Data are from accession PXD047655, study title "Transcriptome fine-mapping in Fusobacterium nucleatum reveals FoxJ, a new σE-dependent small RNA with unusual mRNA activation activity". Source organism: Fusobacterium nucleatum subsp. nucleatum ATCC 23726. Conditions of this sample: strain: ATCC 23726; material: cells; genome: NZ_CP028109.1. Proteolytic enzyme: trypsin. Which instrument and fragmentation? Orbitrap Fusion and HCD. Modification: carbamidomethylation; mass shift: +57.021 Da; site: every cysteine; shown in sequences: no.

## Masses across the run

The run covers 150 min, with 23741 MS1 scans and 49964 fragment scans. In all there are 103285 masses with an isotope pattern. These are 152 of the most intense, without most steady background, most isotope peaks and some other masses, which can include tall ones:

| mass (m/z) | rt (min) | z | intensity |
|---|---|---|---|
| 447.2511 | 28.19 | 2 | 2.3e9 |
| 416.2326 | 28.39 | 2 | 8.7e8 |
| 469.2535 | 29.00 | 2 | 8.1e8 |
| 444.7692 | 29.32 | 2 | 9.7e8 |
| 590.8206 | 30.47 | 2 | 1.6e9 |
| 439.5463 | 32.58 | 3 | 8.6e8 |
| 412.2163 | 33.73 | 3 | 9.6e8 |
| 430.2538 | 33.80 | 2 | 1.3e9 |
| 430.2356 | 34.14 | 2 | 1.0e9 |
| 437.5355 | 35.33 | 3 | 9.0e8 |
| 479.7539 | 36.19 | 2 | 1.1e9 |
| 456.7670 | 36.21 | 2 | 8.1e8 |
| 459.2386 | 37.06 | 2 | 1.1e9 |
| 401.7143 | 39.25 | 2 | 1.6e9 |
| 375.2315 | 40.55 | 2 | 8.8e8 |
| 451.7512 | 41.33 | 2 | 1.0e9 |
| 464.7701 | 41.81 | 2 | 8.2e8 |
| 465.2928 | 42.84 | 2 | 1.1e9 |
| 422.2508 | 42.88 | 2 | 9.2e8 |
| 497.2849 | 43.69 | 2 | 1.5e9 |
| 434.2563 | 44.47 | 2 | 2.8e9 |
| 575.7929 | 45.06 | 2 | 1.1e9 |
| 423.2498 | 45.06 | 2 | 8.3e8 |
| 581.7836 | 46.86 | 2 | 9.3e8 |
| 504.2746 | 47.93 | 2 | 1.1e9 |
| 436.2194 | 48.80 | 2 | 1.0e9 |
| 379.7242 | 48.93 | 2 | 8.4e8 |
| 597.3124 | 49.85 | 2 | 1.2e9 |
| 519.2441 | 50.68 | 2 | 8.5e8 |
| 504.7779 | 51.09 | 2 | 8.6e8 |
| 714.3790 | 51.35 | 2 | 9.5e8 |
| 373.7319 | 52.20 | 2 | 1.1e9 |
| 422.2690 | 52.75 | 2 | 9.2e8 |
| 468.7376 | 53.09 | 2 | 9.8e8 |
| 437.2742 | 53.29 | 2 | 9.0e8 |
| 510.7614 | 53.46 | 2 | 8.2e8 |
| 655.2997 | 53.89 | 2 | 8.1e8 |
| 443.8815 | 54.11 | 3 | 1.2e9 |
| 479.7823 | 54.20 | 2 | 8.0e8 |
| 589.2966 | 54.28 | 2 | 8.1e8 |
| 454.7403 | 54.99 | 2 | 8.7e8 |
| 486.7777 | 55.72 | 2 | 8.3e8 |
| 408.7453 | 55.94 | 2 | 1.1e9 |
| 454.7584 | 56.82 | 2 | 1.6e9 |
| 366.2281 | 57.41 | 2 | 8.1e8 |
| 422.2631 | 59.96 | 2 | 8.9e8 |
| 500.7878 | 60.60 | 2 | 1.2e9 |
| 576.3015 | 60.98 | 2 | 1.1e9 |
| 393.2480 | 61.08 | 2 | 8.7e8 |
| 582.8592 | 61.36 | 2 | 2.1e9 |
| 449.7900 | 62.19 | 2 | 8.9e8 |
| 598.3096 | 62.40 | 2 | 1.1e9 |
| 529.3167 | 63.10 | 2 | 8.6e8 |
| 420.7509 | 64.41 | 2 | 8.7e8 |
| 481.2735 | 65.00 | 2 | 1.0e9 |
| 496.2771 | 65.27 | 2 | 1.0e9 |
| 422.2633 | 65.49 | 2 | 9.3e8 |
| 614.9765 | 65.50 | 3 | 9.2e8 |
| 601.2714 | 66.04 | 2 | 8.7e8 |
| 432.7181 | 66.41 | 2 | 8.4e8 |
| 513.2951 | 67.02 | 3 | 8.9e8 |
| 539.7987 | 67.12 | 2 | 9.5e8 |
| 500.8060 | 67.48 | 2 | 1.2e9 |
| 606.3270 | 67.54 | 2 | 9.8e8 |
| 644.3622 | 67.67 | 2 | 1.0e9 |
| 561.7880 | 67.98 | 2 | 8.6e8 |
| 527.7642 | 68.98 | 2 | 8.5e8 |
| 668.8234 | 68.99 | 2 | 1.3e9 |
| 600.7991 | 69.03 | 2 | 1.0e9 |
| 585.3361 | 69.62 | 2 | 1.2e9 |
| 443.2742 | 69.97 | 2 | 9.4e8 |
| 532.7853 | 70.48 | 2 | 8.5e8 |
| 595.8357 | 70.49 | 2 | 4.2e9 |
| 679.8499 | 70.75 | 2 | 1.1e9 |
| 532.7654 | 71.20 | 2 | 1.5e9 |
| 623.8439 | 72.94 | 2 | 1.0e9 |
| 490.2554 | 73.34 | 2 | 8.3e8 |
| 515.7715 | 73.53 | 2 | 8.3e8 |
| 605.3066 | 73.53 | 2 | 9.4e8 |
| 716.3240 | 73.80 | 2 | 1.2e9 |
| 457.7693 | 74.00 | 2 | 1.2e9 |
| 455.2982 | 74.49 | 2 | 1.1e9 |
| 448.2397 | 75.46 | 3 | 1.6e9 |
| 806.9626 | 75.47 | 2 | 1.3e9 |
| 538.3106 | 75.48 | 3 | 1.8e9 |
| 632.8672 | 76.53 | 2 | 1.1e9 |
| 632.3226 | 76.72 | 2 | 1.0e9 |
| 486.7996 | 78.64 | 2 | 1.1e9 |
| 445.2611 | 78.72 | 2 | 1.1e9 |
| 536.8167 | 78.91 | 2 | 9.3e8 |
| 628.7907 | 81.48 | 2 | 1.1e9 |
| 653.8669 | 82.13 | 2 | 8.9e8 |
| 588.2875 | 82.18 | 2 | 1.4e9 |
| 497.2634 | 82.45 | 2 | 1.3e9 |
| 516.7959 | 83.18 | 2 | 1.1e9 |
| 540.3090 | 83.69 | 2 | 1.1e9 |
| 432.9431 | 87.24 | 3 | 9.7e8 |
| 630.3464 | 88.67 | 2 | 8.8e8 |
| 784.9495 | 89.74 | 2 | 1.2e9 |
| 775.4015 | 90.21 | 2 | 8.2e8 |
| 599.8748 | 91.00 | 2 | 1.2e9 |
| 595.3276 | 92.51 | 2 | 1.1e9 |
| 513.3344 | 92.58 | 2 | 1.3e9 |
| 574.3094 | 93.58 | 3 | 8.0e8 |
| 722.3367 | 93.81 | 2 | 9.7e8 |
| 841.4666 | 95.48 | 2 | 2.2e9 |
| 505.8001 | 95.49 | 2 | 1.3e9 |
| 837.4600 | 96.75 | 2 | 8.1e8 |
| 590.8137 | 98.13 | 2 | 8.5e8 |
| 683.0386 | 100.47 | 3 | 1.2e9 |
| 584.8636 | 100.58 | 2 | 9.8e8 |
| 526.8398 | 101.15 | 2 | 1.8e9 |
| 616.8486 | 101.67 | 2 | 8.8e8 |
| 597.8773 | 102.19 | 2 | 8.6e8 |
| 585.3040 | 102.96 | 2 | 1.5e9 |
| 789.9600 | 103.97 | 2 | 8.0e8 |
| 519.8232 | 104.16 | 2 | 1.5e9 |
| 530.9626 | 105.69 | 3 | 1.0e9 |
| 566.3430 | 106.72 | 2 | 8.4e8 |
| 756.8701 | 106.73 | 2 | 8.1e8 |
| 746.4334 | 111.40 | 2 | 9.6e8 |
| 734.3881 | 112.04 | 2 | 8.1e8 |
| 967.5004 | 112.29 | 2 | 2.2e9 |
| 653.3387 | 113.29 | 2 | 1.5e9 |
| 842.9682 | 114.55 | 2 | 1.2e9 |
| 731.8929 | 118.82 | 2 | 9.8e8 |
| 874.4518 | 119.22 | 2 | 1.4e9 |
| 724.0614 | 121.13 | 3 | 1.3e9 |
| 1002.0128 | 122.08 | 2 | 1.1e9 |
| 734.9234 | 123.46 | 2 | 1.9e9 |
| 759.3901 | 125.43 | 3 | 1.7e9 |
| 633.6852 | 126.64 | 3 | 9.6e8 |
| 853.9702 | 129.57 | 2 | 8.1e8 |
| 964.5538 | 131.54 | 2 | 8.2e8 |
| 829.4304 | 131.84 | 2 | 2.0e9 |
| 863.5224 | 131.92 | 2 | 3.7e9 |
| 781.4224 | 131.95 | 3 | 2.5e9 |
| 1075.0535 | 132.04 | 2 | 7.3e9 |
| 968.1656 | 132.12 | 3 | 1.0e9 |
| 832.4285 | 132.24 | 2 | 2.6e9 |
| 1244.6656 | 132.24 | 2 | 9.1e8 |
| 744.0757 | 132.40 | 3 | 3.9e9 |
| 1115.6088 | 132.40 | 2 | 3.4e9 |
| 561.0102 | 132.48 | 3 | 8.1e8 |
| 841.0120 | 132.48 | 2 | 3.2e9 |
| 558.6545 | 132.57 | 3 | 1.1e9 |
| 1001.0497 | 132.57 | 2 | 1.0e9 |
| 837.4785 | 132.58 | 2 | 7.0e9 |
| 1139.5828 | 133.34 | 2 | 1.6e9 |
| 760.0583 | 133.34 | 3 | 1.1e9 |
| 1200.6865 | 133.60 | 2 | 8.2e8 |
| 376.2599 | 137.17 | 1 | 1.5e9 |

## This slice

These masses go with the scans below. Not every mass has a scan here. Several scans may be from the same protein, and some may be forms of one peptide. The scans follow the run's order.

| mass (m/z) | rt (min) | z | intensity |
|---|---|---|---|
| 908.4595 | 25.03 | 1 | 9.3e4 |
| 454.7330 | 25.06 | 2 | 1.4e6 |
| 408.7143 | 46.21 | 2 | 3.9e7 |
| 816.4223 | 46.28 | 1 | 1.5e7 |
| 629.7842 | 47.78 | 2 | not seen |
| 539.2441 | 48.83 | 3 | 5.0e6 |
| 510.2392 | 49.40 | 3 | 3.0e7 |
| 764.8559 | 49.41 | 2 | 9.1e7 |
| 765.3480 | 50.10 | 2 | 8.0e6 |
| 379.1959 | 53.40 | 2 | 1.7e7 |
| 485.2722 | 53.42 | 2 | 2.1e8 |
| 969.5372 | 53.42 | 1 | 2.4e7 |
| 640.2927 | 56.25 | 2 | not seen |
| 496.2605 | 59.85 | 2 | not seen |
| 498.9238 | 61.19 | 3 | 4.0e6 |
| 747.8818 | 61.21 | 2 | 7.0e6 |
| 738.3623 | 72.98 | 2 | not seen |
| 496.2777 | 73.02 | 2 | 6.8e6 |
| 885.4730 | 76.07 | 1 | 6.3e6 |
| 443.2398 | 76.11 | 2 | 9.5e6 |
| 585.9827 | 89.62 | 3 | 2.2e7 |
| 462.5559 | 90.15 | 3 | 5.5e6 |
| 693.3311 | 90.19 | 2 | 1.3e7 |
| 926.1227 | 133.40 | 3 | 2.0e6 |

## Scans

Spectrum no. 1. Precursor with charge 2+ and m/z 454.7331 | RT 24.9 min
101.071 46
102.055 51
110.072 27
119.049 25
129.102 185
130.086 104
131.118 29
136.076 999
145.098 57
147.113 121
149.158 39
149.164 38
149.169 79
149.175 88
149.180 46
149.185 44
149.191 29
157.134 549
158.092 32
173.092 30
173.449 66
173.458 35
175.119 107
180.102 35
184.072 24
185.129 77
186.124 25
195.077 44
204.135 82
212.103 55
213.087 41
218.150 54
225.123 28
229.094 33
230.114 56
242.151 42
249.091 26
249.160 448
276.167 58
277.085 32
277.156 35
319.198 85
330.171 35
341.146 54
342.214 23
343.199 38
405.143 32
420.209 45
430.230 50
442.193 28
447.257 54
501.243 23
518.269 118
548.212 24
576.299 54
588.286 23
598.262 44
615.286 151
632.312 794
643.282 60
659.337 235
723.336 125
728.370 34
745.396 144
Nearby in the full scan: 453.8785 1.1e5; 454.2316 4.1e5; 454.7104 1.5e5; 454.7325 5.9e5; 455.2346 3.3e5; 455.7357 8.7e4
Interpreted peaks: y1 +R = 175.119; y2 +T = 276.167; y4 +NQ = 518.269; y5 +N = 632.312; y6 +I = 745.396; b2 +YI = 277.156; y1-NH3 = 158.092; y4-NH3 = 501.243; y6-NH3 = 728.370; b5-H2O = 615.286; a2 = 249.160; int. QT-H2O = 212.103; int. NN = 229.094; int. QT = 230.114; imm(Q) = 101.071; imm(Y) = 136.076
Shortlist:
1) YINNQTR (98%)
Source protein: Met-10+ like-protein (HMPREF0397_0168, D5RAD3)
Looks chimeric with: AIM[Oxidation]EQTAK (2+), giving y1 = 147.113; b2 = 185.129; y2 = 218.150; y3 = 319.198; y4 = 447.257; y5 = 576.299; y6 = 723.336

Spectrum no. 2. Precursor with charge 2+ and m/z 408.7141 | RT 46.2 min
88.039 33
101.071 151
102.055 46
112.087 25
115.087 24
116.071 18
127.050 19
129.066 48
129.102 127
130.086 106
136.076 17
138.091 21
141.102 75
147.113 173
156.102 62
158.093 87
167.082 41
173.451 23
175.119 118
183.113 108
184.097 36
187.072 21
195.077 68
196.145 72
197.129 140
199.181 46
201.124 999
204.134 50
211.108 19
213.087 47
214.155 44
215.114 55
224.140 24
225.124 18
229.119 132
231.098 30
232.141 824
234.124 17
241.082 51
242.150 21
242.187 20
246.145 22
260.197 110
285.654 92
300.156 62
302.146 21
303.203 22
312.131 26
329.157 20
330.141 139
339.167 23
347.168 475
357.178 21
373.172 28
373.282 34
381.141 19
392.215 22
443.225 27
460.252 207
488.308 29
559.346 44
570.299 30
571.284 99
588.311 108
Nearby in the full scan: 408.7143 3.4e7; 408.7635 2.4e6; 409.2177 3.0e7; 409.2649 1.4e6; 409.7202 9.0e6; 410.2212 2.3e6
Interpreted peaks: y1 +R = 175.119; y2 +G = 232.141; y3 +N[Deamidated] = 347.168; y4 +I = 460.252; y5 +Q = 588.311; b2 +DL = 229.119; b3 +Q = 357.178; y1-NH3 = 158.093; y2-NH3 = 215.114; y3-H2O = 329.157; y3-NH3 = 330.141; y4-NH3 = 443.225; y5-NH3 = 571.284; b2-H2O = 211.108; b3-H2O = 339.167; a1 = 88.039; a2 = 201.124; int. LQ-CO = 214.155; int. LQ = 242.150; imm(Q) = 101.071; imm(R-NH3) = 112.087
Shortlist:
1) DLQIN[Deamidated]GR (99%)
Source protein: Inosine-5'-monophosphate dehydrogenase (guaB, D5RBF8)

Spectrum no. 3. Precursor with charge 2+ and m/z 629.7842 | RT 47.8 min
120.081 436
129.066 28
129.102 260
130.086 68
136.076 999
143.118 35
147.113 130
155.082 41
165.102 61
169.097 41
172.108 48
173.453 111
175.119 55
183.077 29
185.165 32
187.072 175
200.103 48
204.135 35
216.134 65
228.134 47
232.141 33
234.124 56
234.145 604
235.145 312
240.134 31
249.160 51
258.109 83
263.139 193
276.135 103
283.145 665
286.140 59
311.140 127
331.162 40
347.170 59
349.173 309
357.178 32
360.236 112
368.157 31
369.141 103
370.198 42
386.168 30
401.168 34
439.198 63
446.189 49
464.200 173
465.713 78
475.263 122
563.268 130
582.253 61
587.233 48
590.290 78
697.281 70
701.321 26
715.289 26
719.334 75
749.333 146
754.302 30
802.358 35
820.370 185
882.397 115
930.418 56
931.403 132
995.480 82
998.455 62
Interpreted peaks: y1 +K = 147.113; y2 +S = 234.145; y3 +N[Deamidated] = 349.173; y4 +D = 464.200; y5 +V = 563.268; y7 +GE = 749.333; y8 +A = 820.370; b2 +YF = 311.140; b3 +Q = 439.198; y1-H2O = 129.102; y1-NH3 = 130.086; y2-H2O = 216.134; y3-H2O = 331.162; y4-H2O = 446.189; y8-H2O = 802.358; y9-H2O = 930.418; y9-NH3 = 931.403; y9-H2O 2+ = 465.713; a2 = 283.145; int. AG = 129.066; int. QA-CO = 172.108; int. GE = 187.072; int. QA = 200.103; int. AGE = 258.109; int. FQ = 276.135; int. GEV = 286.140; int. FQA = 347.170; int. AGEV = 357.178; int. QAGE = 386.168; int. GEVD = 401.168; imm(F) = 120.081; imm(Y) = 136.076
Shortlist:
1) YFQAGEVDN[Deamidated]SK (99%)
Source protein: Inosine-5'-monophosphate dehydrogenase (guaB, D5RBF8)

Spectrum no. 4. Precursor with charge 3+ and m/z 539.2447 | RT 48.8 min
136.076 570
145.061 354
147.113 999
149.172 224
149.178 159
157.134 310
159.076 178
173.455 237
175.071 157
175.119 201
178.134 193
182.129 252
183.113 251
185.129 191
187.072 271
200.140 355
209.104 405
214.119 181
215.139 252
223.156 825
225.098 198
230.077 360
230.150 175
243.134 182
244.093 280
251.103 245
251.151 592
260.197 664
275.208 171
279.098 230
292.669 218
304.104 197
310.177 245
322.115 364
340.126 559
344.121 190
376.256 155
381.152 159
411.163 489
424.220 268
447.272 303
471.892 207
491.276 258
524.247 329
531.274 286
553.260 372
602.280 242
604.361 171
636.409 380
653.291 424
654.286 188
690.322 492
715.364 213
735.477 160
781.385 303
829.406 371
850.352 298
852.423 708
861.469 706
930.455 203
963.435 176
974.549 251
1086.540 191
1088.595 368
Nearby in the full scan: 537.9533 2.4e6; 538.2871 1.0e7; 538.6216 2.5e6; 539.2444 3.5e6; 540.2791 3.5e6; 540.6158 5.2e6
Interpreted peaks: y1 +K = 147.113; y2 +Y = 310.177; y3 +N = 424.220; y4 +E = 553.260; y5 +H = 690.322; y6 +C = 850.352; y7 +L = 963.435; y11 3+ = 471.892; b3 +DSH = 340.126; b4 +A = 411.163; b5 +L = 524.247; b6 +E = 653.291; b3-H2O = 322.115; a2 = 175.071; int. HEN = 381.152; imm(Y) = 136.076
Shortlist:
1) DSHALELCHENYK (99%)
Source protein: Met-10+ like-protein (HMPREF0397_0168, D5RAD3)
Looks chimeric with: DNNVLFTKK (2+), giving b2 = 230.077; y2 = 275.208; b3 = 344.121; y3 = 376.256; y5 = 636.409; y6 = 735.477

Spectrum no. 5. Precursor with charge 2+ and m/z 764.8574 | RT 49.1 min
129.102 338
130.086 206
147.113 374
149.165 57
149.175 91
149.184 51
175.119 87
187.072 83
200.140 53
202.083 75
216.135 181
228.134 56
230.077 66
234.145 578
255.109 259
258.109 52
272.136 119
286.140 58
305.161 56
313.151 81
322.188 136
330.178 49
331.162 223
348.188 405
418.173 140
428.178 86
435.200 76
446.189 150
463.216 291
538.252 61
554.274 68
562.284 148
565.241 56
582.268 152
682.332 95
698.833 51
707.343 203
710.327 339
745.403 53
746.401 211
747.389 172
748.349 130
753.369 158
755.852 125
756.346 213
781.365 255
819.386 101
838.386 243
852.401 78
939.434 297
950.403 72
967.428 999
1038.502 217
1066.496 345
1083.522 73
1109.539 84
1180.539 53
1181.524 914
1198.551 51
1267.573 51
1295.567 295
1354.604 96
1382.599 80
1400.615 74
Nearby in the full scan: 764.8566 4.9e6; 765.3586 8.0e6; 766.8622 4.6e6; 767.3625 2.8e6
Interpreted peaks: y1 +K = 147.113; y2 +S = 234.145; y3 +N = 348.188; y4 +D = 463.216; y5 +V = 562.284; y7 +GE = 748.349; y8 +A = 819.386; y12 2+ = 707.343; b2 +DR = 272.136; b3 +Y = 435.200; b4 +F = 582.268; b5 +Q = 710.327; b6 +A = 781.365; b7 +G = 838.386; b8 +E = 967.428; b9 +V = 1066.496; b10 +D = 1181.524; b11 +N = 1295.567; b12 +S = 1382.599; y1-H2O = 129.102; y1-NH3 = 130.086; y2-H2O = 216.135; y3-H2O = 330.178; y3-NH3 = 331.162; y4-NH3 = 446.189; y12-NH3 2+ = 698.833; b2-NH3 = 255.109; b3-NH3 = 418.173; b4-NH3 = 565.241; b8-NH3 = 950.403; a4 = 554.274; a5 = 682.332; a6 = 753.369; a8 = 939.434; a9 = 1038.502; a11 = 1267.573; a12 = 1354.604; parent-H2O 2+ = 755.852; parent-NH3 2+ = 756.346; int. GE = 187.072; int. NS = 202.083; int. DN = 230.077; int. AGE = 258.109; int. GEV = 286.140
Shortlist:
1) DRYFQAGEVDNSK (99%)
Source protein: Inosine-5'-monophosphate dehydrogenase (guaB, D5RBF8)

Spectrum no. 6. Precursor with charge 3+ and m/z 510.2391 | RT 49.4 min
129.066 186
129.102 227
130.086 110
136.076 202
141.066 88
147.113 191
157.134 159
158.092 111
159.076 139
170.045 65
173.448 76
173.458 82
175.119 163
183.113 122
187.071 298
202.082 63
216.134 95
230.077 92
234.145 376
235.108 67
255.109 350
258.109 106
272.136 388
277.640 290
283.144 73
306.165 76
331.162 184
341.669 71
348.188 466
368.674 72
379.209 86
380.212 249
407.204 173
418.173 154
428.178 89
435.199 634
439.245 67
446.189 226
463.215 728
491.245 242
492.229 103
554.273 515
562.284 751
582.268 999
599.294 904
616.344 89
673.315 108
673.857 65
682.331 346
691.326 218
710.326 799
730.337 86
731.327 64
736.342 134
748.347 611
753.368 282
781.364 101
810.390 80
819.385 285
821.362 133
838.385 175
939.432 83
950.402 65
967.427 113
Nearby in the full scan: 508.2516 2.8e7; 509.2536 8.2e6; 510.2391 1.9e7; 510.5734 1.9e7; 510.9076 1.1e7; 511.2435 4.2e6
The same neutral mass as scan 5, in a different charge state and at about the same time. The peaks in common include that scan's b8, y1, y2, y3, y4, y5, y7 and y8.
Interpreted peaks: y1 +K = 147.113; y2 +S = 234.145; y3 +N = 348.188; y4 +D = 463.215; y5 +V = 562.284; y6 +E = 691.326; y7 +G = 748.347; y8 +A = 819.385; b2 +DR = 272.136; b3 +Y = 435.199; b4 +F = 582.268; b5 +Q = 710.326; b6 +A = 781.364; b7 +G = 838.385; b8 +E = 967.427; y1-H2O = 129.102; y1-NH3 = 130.086; y2-H2O = 216.134; y3-NH3 = 331.162; y4-NH3 = 446.189; y6-H2O = 673.315; y7-H2O = 730.337; y7-NH3 = 731.327; b2-NH3 = 255.109; b3-NH3 = 418.173; b7-NH3 = 821.362; b8-NH3 = 950.402; a3 = 407.204; a4 = 554.273; a5 = 682.331; a6 = 753.368; a7 = 810.390; a8 = 939.432; int. AG = 129.066; int. GE-CO = 159.076; int. GE = 187.071; int. NS = 202.082; int. DN = 230.077; int. AGE = 258.109; imm(Y) = 136.076
Shortlist:
1) DRYFQAGEVDNSK (99%)
Source protein: Inosine-5'-monophosphate dehydrogenase (guaB, D5RBF8)

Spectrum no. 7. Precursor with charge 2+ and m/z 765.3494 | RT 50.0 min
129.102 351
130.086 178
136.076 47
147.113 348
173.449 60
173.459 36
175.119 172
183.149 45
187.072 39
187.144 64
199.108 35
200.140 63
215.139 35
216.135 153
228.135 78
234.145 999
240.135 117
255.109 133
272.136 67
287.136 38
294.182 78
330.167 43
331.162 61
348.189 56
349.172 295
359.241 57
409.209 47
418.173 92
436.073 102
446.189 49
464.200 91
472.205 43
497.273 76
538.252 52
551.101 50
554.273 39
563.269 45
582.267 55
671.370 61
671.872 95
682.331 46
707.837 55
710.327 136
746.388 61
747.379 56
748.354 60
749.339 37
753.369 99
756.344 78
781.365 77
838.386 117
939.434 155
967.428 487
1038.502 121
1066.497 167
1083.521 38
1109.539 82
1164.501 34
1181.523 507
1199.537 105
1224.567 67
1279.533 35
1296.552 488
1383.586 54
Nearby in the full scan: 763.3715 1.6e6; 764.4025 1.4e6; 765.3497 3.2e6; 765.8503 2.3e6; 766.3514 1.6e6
Relative to scan 5, the neutral mass is about 0.98 Da heavier. Recurring here: that scan's b5, b6, b7, b8, b9, b10, y1 and y2. Shifted by that mass: scan 5's b11 to 1296.552, b12 to 1383.586, y3 to 349.172, y4 to 464.200, y5 to 563.269.
Interpreted peaks: y1 +K = 147.113; y2 +S = 234.145; y3 +N[Deamidated] = 349.172; y4 +D = 464.200; y5 +V = 563.269; y7 +GE = 749.339; y12 2+ = 707.837; b2 +DR = 272.136; b4 +YF = 582.267; b5 +Q = 710.327; b6 +A = 781.365; b7 +G = 838.386; b8 +E = 967.428; b9 +V = 1066.497; b10 +D = 1181.523; b11 +N[Deamidated] = 1296.552; b12 +S = 1383.586; y1-H2O = 129.102; y1-NH3 = 130.086; y2-H2O = 216.135; y3-H2O = 331.162; y4-H2O = 446.189; b2-NH3 = 255.109; b3-NH3 = 418.173; b10-NH3 = 1164.501; b11-NH3 = 1279.533; a4 = 554.273; a5 = 682.331; a6 = 753.369; a8 = 939.434; a9 = 1038.502; parent-H2O 2+ = 756.344; int. GE = 187.072; imm(Y) = 136.076
Shortlist:
1) DRYFQAGEVDN[Deamidated]SK (99%)
Source protein: Inosine-5'-monophosphate dehydrogenase (guaB, D5RBF8)

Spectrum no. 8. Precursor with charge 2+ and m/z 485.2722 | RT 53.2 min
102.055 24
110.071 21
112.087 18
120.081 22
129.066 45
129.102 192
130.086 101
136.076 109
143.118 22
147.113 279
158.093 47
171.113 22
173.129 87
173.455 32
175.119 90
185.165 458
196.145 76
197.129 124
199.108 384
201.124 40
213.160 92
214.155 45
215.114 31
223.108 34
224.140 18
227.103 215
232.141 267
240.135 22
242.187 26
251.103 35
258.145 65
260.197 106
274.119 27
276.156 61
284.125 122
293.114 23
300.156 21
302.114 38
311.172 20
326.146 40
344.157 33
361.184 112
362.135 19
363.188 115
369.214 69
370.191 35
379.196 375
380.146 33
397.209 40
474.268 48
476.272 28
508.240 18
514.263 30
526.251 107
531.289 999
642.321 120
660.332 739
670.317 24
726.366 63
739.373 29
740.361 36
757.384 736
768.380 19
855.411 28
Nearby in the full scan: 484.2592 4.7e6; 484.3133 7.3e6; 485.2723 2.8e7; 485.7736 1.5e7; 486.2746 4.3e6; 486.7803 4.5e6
Interpreted peaks: y1 +R = 175.119; y2 +G = 232.141; y3 +E = 361.184; y4 +I = 474.268; y5 +G = 531.289; y6 +E = 660.332; y7 +P = 757.384; y7 2+ = 379.196; b2 +LV = 213.160; y1-NH3 = 158.093; y2-NH3 = 215.114; y3-NH3 = 344.157; y5-NH3 = 514.263; y6-H2O = 642.321; y7-H2O = 739.373; y7-NH3 = 740.361; y7-H2O 2+ = 370.191; a2 = 185.165; parent-H2O 2+ = 476.272; int. GI-CO = 143.118; int. GI = 171.113; int. VP = 197.129; int. PE-CO = 199.108; int. PE = 227.103; int. PEG = 284.125; int. EGI = 300.156; int. PEGI = 397.209; int. PEGIE = 526.251; imm(E) = 102.055; imm(R-NH3) = 112.087
Shortlist:
1) LVPEGIEGR (99%)
Source protein: Inosine-5'-monophosphate dehydrogenase (guaB, D5RBF8)

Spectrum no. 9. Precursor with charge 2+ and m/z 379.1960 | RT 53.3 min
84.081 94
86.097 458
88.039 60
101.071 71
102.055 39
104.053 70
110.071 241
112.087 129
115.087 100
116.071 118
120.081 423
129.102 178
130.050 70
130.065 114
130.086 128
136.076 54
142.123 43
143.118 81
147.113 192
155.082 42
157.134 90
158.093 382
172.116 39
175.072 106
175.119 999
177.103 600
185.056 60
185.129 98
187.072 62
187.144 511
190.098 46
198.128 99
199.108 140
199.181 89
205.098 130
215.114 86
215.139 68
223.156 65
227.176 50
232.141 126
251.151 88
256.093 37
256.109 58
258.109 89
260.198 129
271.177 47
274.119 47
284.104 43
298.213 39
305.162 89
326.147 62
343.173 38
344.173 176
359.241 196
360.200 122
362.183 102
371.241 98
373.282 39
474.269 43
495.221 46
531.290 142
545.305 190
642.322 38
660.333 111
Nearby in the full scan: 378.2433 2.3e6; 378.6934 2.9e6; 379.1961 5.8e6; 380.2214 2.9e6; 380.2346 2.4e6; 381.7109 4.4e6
Compared with scan 8, the neutral mass is about 212.15 Da lighter. The two peak together, so the shorter may have broken off the longer in the ion source. Shared peaks include scan 8's y1, y2, y4, y5 and y6.
Interpreted peaks: y1 +R = 175.119; y2 +G = 232.141; y4 +IE = 474.269; y5 +G = 531.290; y6 +E = 660.333; y1-NH3 = 158.093; y2-NH3 = 215.114; y3-H2O = 343.173; y6-H2O = 642.322; a2 = 199.108; imm(L/I) = 86.097; imm(E) = 102.055; imm(R-NH3) = 112.087
Shortlist:
1) PEGIEGR (98%)
Source protein: Inosine-5'-monophosphate dehydrogenase (guaB, D5RBF8)

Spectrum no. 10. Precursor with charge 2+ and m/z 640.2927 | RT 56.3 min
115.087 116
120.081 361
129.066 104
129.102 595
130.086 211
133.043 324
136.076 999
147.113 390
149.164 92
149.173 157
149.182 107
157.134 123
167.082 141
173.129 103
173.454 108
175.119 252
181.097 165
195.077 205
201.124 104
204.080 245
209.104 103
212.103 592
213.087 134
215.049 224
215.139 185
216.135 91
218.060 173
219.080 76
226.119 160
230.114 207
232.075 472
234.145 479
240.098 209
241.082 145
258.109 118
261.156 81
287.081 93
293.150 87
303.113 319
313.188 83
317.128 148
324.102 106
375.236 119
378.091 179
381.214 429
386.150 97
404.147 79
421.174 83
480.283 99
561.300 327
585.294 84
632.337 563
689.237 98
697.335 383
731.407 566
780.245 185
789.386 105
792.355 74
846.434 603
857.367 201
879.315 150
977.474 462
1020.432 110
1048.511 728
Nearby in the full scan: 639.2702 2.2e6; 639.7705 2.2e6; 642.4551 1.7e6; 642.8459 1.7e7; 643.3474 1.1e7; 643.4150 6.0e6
Interpreted peaks: y1 +R = 175.119; y3 +TV = 375.236; y5 +GE = 561.300; y6 +A = 632.337; y7 +V = 731.407; y8 +D = 846.434; y9 +M = 977.474; y10 +A = 1048.511; b2 +AC = 232.075; b3 +A = 303.113; a2 = 204.080; int. AGE-H2O = 240.098; int. AGE = 258.109; imm(C(cam)) = 133.043
Shortlist:
1) ACAMDVAGETVR (99%)
Source protein: Uncharacterized protein (HMPREF0397_0938, D5RCK3)

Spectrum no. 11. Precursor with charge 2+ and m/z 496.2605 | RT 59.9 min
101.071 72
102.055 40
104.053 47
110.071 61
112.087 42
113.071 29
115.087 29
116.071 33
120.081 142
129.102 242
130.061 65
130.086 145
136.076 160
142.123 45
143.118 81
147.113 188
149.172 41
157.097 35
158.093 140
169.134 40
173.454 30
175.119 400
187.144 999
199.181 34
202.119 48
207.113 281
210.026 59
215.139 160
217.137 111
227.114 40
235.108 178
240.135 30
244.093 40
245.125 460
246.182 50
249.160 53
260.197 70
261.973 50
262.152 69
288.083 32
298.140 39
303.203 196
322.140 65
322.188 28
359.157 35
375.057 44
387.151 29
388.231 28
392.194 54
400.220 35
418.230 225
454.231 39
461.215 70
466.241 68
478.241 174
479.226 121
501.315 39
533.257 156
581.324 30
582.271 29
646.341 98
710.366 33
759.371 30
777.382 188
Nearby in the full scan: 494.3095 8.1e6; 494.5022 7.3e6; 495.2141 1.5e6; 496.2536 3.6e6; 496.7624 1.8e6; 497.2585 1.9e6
Interpreted peaks: y1 +K = 147.113; y2 +V = 246.182; y3 +G = 303.203; y4 +N[Deamidated] = 418.230; y5 +D = 533.257; y6 +I = 646.341; y7 +M = 777.382; b2 +TI = 215.139; y1-H2O = 129.102; y1-NH3 = 130.086; y4-H2O = 400.220; y7-H2O = 759.371; a2 = 187.144; int. DN[Deamidated]G = 288.083; int. DN[Deamidated]GV = 387.151; imm(M) = 104.053
Shortlist:
1) TIMIDN[Deamidated]GVK (99%)
Source protein: Met-10+ like-protein (HMPREF0397_0168, D5RAD3)

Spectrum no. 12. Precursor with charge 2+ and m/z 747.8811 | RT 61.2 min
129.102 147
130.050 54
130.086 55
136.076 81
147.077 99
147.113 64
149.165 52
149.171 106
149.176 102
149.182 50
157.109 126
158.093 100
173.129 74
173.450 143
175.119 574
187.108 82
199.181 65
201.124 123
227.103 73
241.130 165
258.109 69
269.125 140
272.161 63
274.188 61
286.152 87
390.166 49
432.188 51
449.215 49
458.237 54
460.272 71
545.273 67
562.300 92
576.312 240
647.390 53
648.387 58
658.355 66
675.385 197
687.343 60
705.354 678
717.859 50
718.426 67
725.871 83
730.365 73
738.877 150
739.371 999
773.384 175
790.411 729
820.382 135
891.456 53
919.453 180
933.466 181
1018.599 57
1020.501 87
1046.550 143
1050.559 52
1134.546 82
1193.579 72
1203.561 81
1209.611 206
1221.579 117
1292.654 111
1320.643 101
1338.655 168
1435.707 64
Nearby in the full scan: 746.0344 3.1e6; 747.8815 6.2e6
Interpreted peaks: y1 +R = 175.119; y2 +V = 274.188; y5 +TNS = 576.312; y6 +E = 705.354; y7 +D = 820.382; y8 +L = 933.466; y9 +L = 1046.550; y10 +Y = 1209.611; y11 +E = 1338.655; b2 +RE = 286.152; b3 +Y = 449.215; b4 +L = 562.300; b5 +L = 675.385; b6 +D = 790.411; b7 +E = 919.453; b8 +T = 1020.501; b9 +N = 1134.546; b10 +S = 1221.579; b11 +V = 1320.643; y1-H2O = 157.109; y1-NH3 = 158.093; y4-NH3 = 458.237; y6-H2O = 687.343; b2-NH3 = 269.125; b3-NH3 = 432.188; b4-NH3 = 545.273; b5-NH3 = 658.355; b6-NH3 = 773.384; b10-H2O = 1203.561; a5 = 647.390; a7 = 891.456; a10 = 1193.579; a11 = 1292.654; parent-H2O 2+ = 738.877; parent-NH3 2+ = 739.371; int. SV = 187.108; imm(Y) = 136.076
Shortlist:
1) REYLLDETNSVR (99%)
Source protein: Met-10+ like-protein (HMPREF0397_0168, D5RAD3)

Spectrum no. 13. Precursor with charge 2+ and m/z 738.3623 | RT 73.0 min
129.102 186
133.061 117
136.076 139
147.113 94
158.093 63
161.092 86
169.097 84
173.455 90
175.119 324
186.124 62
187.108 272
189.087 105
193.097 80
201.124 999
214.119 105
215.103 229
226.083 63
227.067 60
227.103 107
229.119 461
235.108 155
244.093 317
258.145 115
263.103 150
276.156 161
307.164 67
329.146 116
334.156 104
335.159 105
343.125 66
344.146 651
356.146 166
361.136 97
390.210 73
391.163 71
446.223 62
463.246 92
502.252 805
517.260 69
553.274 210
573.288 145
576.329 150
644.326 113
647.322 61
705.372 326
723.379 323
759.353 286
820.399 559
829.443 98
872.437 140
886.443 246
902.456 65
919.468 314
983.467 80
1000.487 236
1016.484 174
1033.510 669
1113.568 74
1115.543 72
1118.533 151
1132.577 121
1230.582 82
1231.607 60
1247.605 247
Interpreted peaks: y1 +R = 175.119; y3 +CK = 463.246; y4 +L = 576.329; y5 +E = 705.372; y6 +D = 820.399; y7 +V = 919.468; y8 +N = 1033.510; y8 2+ = 517.260; y9 +V = 1132.577; y10 +D = 1247.605; b2 +DI = 229.119; b3 +D = 344.146; y1-NH3 = 158.093; y3-NH3 = 446.223; y8-NH3 = 1016.484; y9-NH3 = 1115.543; y10-NH3 = 1230.582; a2 = 201.124; int. VN-CO = 186.124; int. DV-CO = 187.108; int. VN = 214.119; int. DV = 215.103; int. DVN = 329.146
Shortlist:
1) DIDVNVDELCKR (99%)
Source protein: Acetyltransferase, GNAT family (HMPREF0397_1739, D5REV4)

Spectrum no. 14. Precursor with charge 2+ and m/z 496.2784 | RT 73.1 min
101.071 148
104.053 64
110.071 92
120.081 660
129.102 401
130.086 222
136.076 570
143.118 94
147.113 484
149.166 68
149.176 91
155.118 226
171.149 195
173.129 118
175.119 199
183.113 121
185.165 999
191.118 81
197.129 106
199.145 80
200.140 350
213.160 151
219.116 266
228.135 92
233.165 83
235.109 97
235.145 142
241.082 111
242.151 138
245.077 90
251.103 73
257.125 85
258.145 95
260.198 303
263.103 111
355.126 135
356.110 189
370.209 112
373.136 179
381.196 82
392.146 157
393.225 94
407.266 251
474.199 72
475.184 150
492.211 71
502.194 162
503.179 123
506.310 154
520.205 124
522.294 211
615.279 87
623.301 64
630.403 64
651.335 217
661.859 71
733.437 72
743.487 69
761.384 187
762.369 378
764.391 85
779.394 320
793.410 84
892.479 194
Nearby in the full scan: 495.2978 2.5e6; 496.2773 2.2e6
Interpreted peaks: y1 +K = 147.113; y2 +L = 260.198; y3 +F = 407.266; y4 +D = 522.294; y5 +E = 651.335; y6 +Q = 779.394; y7 +L = 892.479; b2 +VL = 213.160; y1-H2O = 129.102; y1-NH3 = 130.086; y6-H2O = 761.384; y6-NH3 = 762.369; y6-H2O 2+ = 381.196; a2 = 185.165; int. DF-CO = 235.109; int. LQ = 242.151; int. ED = 245.077; int. DF = 263.103; int. QED-H2O = 355.126; int. QED = 373.136; int. EDF = 392.146; int. QEDF = 520.205; imm(Q) = 101.071; imm(F) = 120.081
Shortlist:
1) VLQEDFLK (99%)
Source protein: Uncharacterized protein (HMPREF0397_0938, D5RCK3)

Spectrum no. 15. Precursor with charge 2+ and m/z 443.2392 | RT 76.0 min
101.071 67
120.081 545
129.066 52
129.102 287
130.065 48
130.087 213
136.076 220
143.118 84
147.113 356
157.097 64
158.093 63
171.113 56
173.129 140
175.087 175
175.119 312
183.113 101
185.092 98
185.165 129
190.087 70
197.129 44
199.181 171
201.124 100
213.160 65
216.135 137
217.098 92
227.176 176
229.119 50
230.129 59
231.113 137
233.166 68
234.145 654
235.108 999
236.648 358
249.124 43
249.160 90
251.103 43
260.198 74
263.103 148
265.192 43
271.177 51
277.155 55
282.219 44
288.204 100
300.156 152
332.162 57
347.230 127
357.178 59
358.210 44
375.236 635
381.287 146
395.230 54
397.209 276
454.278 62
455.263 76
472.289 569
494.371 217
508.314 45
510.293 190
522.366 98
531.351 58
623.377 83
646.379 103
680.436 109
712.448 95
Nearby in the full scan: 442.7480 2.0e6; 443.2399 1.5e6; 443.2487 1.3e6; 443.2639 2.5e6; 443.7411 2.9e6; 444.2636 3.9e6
Interpreted peaks: y1 +K = 147.113; y2 +S = 234.145; y3 +Y = 397.209; y4 +L = 510.293; y5 +I = 623.377; b2 +DF = 263.103; y1-H2O = 129.102; y1-NH3 = 130.087; y2-H2O = 216.135; a2 = 235.108; imm(F) = 120.081; imm(Y) = 136.076
Shortlist:
1) DFILYSK (98%)
Source protein: Acetyltransferase, GNAT family (HMPREF0397_1739, D5REV4)

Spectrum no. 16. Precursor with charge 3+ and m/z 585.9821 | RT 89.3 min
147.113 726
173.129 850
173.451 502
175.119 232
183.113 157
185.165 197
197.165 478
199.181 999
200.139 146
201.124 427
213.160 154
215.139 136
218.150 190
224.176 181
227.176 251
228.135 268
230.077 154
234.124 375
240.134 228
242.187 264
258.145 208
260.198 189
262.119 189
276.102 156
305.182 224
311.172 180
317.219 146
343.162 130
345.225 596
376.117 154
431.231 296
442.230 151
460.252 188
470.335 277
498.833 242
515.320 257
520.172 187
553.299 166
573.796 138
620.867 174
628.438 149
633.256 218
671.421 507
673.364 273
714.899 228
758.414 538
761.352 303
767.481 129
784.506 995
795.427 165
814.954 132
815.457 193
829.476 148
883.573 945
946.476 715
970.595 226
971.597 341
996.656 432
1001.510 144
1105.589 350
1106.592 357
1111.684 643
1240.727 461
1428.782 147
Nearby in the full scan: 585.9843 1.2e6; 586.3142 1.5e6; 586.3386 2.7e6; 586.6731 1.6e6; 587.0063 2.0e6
Interpreted peaks: y1 +K = 147.113; y2 +I = 260.198; y6 = 795.427; y9 +PNV = 1105.589; y9 2+ = 553.299; b2 +IL = 227.176; a2 = 199.181; y9 iso1 = 1106.592
Shortlist:
1) ILNFYPNVYKDEIK (90%)
Source protein: Met-10+ like-protein (HMPREF0397_0168, D5RAD3)
Looks chimeric with: KLSGMEDLVLRPLSAK (3+), giving y2 = 218.150; b2 = 242.187; y3 = 305.182; y5 = 515.320; y6 = 671.421; b7 = 761.352; y7 = 784.506; y8 = 883.573; y9 = 996.656; y10 = 1111.684; y11 = 1240.727; y13 = 1428.782

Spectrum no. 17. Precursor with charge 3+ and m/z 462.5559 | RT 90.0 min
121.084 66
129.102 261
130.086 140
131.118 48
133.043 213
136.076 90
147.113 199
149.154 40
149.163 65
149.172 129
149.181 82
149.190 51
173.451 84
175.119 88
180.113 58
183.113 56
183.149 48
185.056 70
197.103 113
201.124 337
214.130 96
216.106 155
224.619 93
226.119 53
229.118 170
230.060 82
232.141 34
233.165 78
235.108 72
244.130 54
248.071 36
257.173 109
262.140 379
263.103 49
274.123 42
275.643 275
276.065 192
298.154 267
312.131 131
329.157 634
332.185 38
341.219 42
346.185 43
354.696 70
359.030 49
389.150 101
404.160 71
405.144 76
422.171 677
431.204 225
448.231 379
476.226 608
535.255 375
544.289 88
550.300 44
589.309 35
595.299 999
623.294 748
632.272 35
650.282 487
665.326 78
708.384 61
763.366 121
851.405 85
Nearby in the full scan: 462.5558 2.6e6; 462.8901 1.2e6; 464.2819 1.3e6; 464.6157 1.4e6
Interpreted peaks: y1 +K = 147.113; y2 +D = 262.140; y3 +C = 422.171; y4 +L = 535.255; y5 +D = 650.282; y6 +L = 763.366; b2 +GR = 214.130; b3 +D = 329.157; b4 +F = 476.226; b5 +F = 623.294; b7 +LD = 851.405; y1-H2O = 129.102; y1-NH3 = 130.086; y2-H2O = 244.130; y3-H2O = 404.160; y3-NH3 = 405.144; y5-H2O = 632.272; b2-NH3 = 197.103; b3-NH3 = 312.131; a4 = 448.231; a5 = 595.299; int. LD-CO = 201.124; int. LD = 229.118; int. DF-CO = 235.108; int. CD-CO = 248.071; int. DF = 263.103; int. LC = 274.123; int. CD = 276.065; int. DLC = 389.150; imm(C(cam)) = 133.043
Shortlist:
1) GRDFFLDLCDK (99%)
Source protein: Met-10+ like-protein (HMPREF0397_0168, D5RAD3)

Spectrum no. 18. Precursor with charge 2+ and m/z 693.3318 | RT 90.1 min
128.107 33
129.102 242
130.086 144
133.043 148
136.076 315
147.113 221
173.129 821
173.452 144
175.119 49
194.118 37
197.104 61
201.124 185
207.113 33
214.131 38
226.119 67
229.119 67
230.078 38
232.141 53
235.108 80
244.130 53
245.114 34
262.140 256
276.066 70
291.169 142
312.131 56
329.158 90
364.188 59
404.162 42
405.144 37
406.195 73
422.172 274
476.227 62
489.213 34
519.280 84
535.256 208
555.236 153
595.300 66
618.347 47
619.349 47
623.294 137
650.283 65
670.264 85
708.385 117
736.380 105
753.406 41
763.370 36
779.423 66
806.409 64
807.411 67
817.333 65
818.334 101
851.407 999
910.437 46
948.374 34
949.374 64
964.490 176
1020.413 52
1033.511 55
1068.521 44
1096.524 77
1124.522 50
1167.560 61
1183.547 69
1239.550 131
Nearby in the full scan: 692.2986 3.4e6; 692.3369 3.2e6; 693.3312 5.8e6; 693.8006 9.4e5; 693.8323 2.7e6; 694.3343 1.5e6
The same neutral mass as scan 17, in a different charge state and at about the same time. Shared peaks include that scan's b5, b7, y1, y2, y3, y4, y5 and y6.
Interpreted peaks: y1 +K = 147.113; y2 +D = 262.140; y3 +C = 422.172; y4 +L = 535.256; y5 +D = 650.283; y6 +L = 763.370; y7 +F = 910.437; b2 +GR = 214.131; b3 +D = 329.158; b4 +F = 476.227; b5 +F = 623.294; b6 +L = 736.380; b7 +D = 851.407; b8 +L = 964.490; b9 +C = 1124.522; b10 +D = 1239.550; y1-H2O = 129.102; y1-NH3 = 130.086; y2-H2O = 244.130; y2-NH3 = 245.114; y3-H2O = 404.162; y3-NH3 = 405.144; b2-NH3 = 197.104; b3-NH3 = 312.131; a5 = 595.300; a6 = 708.385; a9 = 1096.524; int. LD-CO = 201.124; int. LD = 229.119; int. CD = 276.066; imm(C(cam)) = 133.043
Shortlist:
1) GRDFFLDLCDK (99%)
Source protein: Met-10+ like-protein (HMPREF0397_0168, D5RAD3)

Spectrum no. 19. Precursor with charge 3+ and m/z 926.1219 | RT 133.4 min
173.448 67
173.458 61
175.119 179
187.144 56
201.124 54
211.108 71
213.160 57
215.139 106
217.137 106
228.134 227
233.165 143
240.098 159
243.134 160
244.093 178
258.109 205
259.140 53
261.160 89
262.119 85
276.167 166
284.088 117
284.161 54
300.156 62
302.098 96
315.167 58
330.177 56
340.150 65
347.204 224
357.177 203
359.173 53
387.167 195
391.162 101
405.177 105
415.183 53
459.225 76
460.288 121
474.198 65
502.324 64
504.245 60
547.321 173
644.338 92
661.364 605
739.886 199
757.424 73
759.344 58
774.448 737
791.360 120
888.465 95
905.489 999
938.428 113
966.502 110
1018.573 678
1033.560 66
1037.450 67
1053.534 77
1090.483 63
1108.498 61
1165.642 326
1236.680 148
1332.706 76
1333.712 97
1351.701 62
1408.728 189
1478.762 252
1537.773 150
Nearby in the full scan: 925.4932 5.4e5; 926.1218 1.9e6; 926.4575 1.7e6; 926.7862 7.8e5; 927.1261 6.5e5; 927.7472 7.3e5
Interpreted peaks: y1 +R = 175.119; y2 +T = 276.167; y3 +A = 347.204; y4 +L = 460.288; y5 +S = 547.321; y6 +N = 661.364; y7 +L = 774.448; y8 +M = 905.489; y9 +L = 1018.573; y10 +F = 1165.642; y11 +A = 1236.680; y12 +D = 1351.701; y13 +G = 1408.728; y14 +E = 1537.773; b2 +LN = 228.134; b3 +E = 357.177; b4 +F = 504.245; b7 +TAD = 791.360; b8 +F = 938.428; y2-NH3 = 259.140; y3-NH3 = 330.177; y6-NH3 = 644.338; y7-NH3 = 757.424; y8-NH3 = 888.465; b2-NH3 = 211.108; b3-NH3 = 340.150; b10-H2O = 1108.498; int. TI-CO = 187.144; int. SL = 201.124; int. TI = 215.139; int. FL-CO = 233.165; int. IE = 243.134; int. NE = 244.093; int. FL = 261.160; int. EGD-H2O = 284.088; int. IEG = 300.156; int. EGD = 302.098; int. LNS = 315.167; int. MLN = 359.173; int. NEF = 391.162; int. IEGD = 415.183
Shortlist:
1) LNEFTADFSTIEGDAFLMLNSLATR (99%)
Source protein: Met-10+ like-protein (HMPREF0397_0168, D5RAD3)
Looks chimeric with: EQFIADLEAMTVLELK (2+), giving b2 = 258.109; b3 = 405.177; y4 = 502.324; y9 = 1033.560; y12 = 1332.706

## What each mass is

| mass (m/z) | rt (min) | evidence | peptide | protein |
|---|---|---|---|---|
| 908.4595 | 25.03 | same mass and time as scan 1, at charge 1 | YINNQTR | Met-10+ like-protein (D5RAD3) |
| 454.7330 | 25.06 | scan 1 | YINNQTR | Met-10+ like-protein (D5RAD3) |
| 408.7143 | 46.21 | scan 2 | DLQIN[Deamidated]GR | guaB |
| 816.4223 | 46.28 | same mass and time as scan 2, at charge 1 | DLQIN[Deamidated]GR | guaB |
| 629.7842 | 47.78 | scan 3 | YFQAGEVDN[Deamidated]SK | guaB |
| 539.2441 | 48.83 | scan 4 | DSHALELCHENYK | Met-10+ like-protein (D5RAD3) |
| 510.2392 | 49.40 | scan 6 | DRYFQAGEVDNSK | guaB |
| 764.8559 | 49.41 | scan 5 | DRYFQAGEVDNSK | guaB |
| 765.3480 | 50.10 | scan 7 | DRYFQAGEVDN[Deamidated]SK | guaB |
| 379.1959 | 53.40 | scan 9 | PEGIEGR | guaB |
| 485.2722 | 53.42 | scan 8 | LVPEGIEGR | guaB |
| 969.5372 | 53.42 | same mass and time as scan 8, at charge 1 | LVPEGIEGR | guaB |
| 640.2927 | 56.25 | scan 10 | ACAMDVAGETVR | Uncharacterized protein (D5RCK3) |
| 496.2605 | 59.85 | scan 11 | TIMIDN[Deamidated]GVK | Met-10+ like-protein (D5RAD3) |
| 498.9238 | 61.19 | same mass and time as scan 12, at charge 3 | REYLLDETNSVR | Met-10+ like-protein (D5RAD3) |
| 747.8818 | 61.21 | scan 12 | REYLLDETNSVR | Met-10+ like-protein (D5RAD3) |
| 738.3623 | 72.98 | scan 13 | DIDVNVDELCKR | Acetyltransferase, GNAT family (D5REV4) |
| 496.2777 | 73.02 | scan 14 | VLQEDFLK | Uncharacterized protein (D5RCK3) |
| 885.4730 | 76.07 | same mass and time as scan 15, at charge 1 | DFILYSK | Acetyltransferase, GNAT family (D5REV4) |
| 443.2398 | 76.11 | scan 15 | DFILYSK | Acetyltransferase, GNAT family (D5REV4) |
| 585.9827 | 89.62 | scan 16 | ILNFYPNVYKDEIK | Met-10+ like-protein (D5RAD3) |
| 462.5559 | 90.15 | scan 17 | GRDFFLDLCDK | Met-10+ like-protein (D5RAD3) |
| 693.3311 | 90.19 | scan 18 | GRDFFLDLCDK | Met-10+ like-protein (D5RAD3) |
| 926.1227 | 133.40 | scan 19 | LNEFTADFSTIEGDAFLMLNSLATR | Met-10+ like-protein (D5RAD3) |

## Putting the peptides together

- Scans 1, 4, 11, 12, 16, 17, 18 and 19: 7 peptides of Met-10+ like-protein (HMPREF0397_0168, D5RAD3). These scans cover residues 14-27, 88-99, 178-186, 213-219, 248-285 and 309-319 of its 393 residues.
- Scans 2, 3, 5, 6, 7, 8 and 9: 5 peptides of Inosine-5'-monophosphate dehydrogenase (guaB, D5RBF8). These scans cover residues 400-421 and 453-459 of its 487 residues.
- Scans 10 and 14: 2 peptides of Uncharacterized protein (HMPREF0397_0938, D5RCK3). These scans cover residues 43-62 of its 595 residues.
- Scans 13 and 15: 2 peptides of Acetyltransferase, GNAT family (HMPREF0397_1739, D5REV4). These scans cover residues 62-73 and 170-176 of its 178 residues.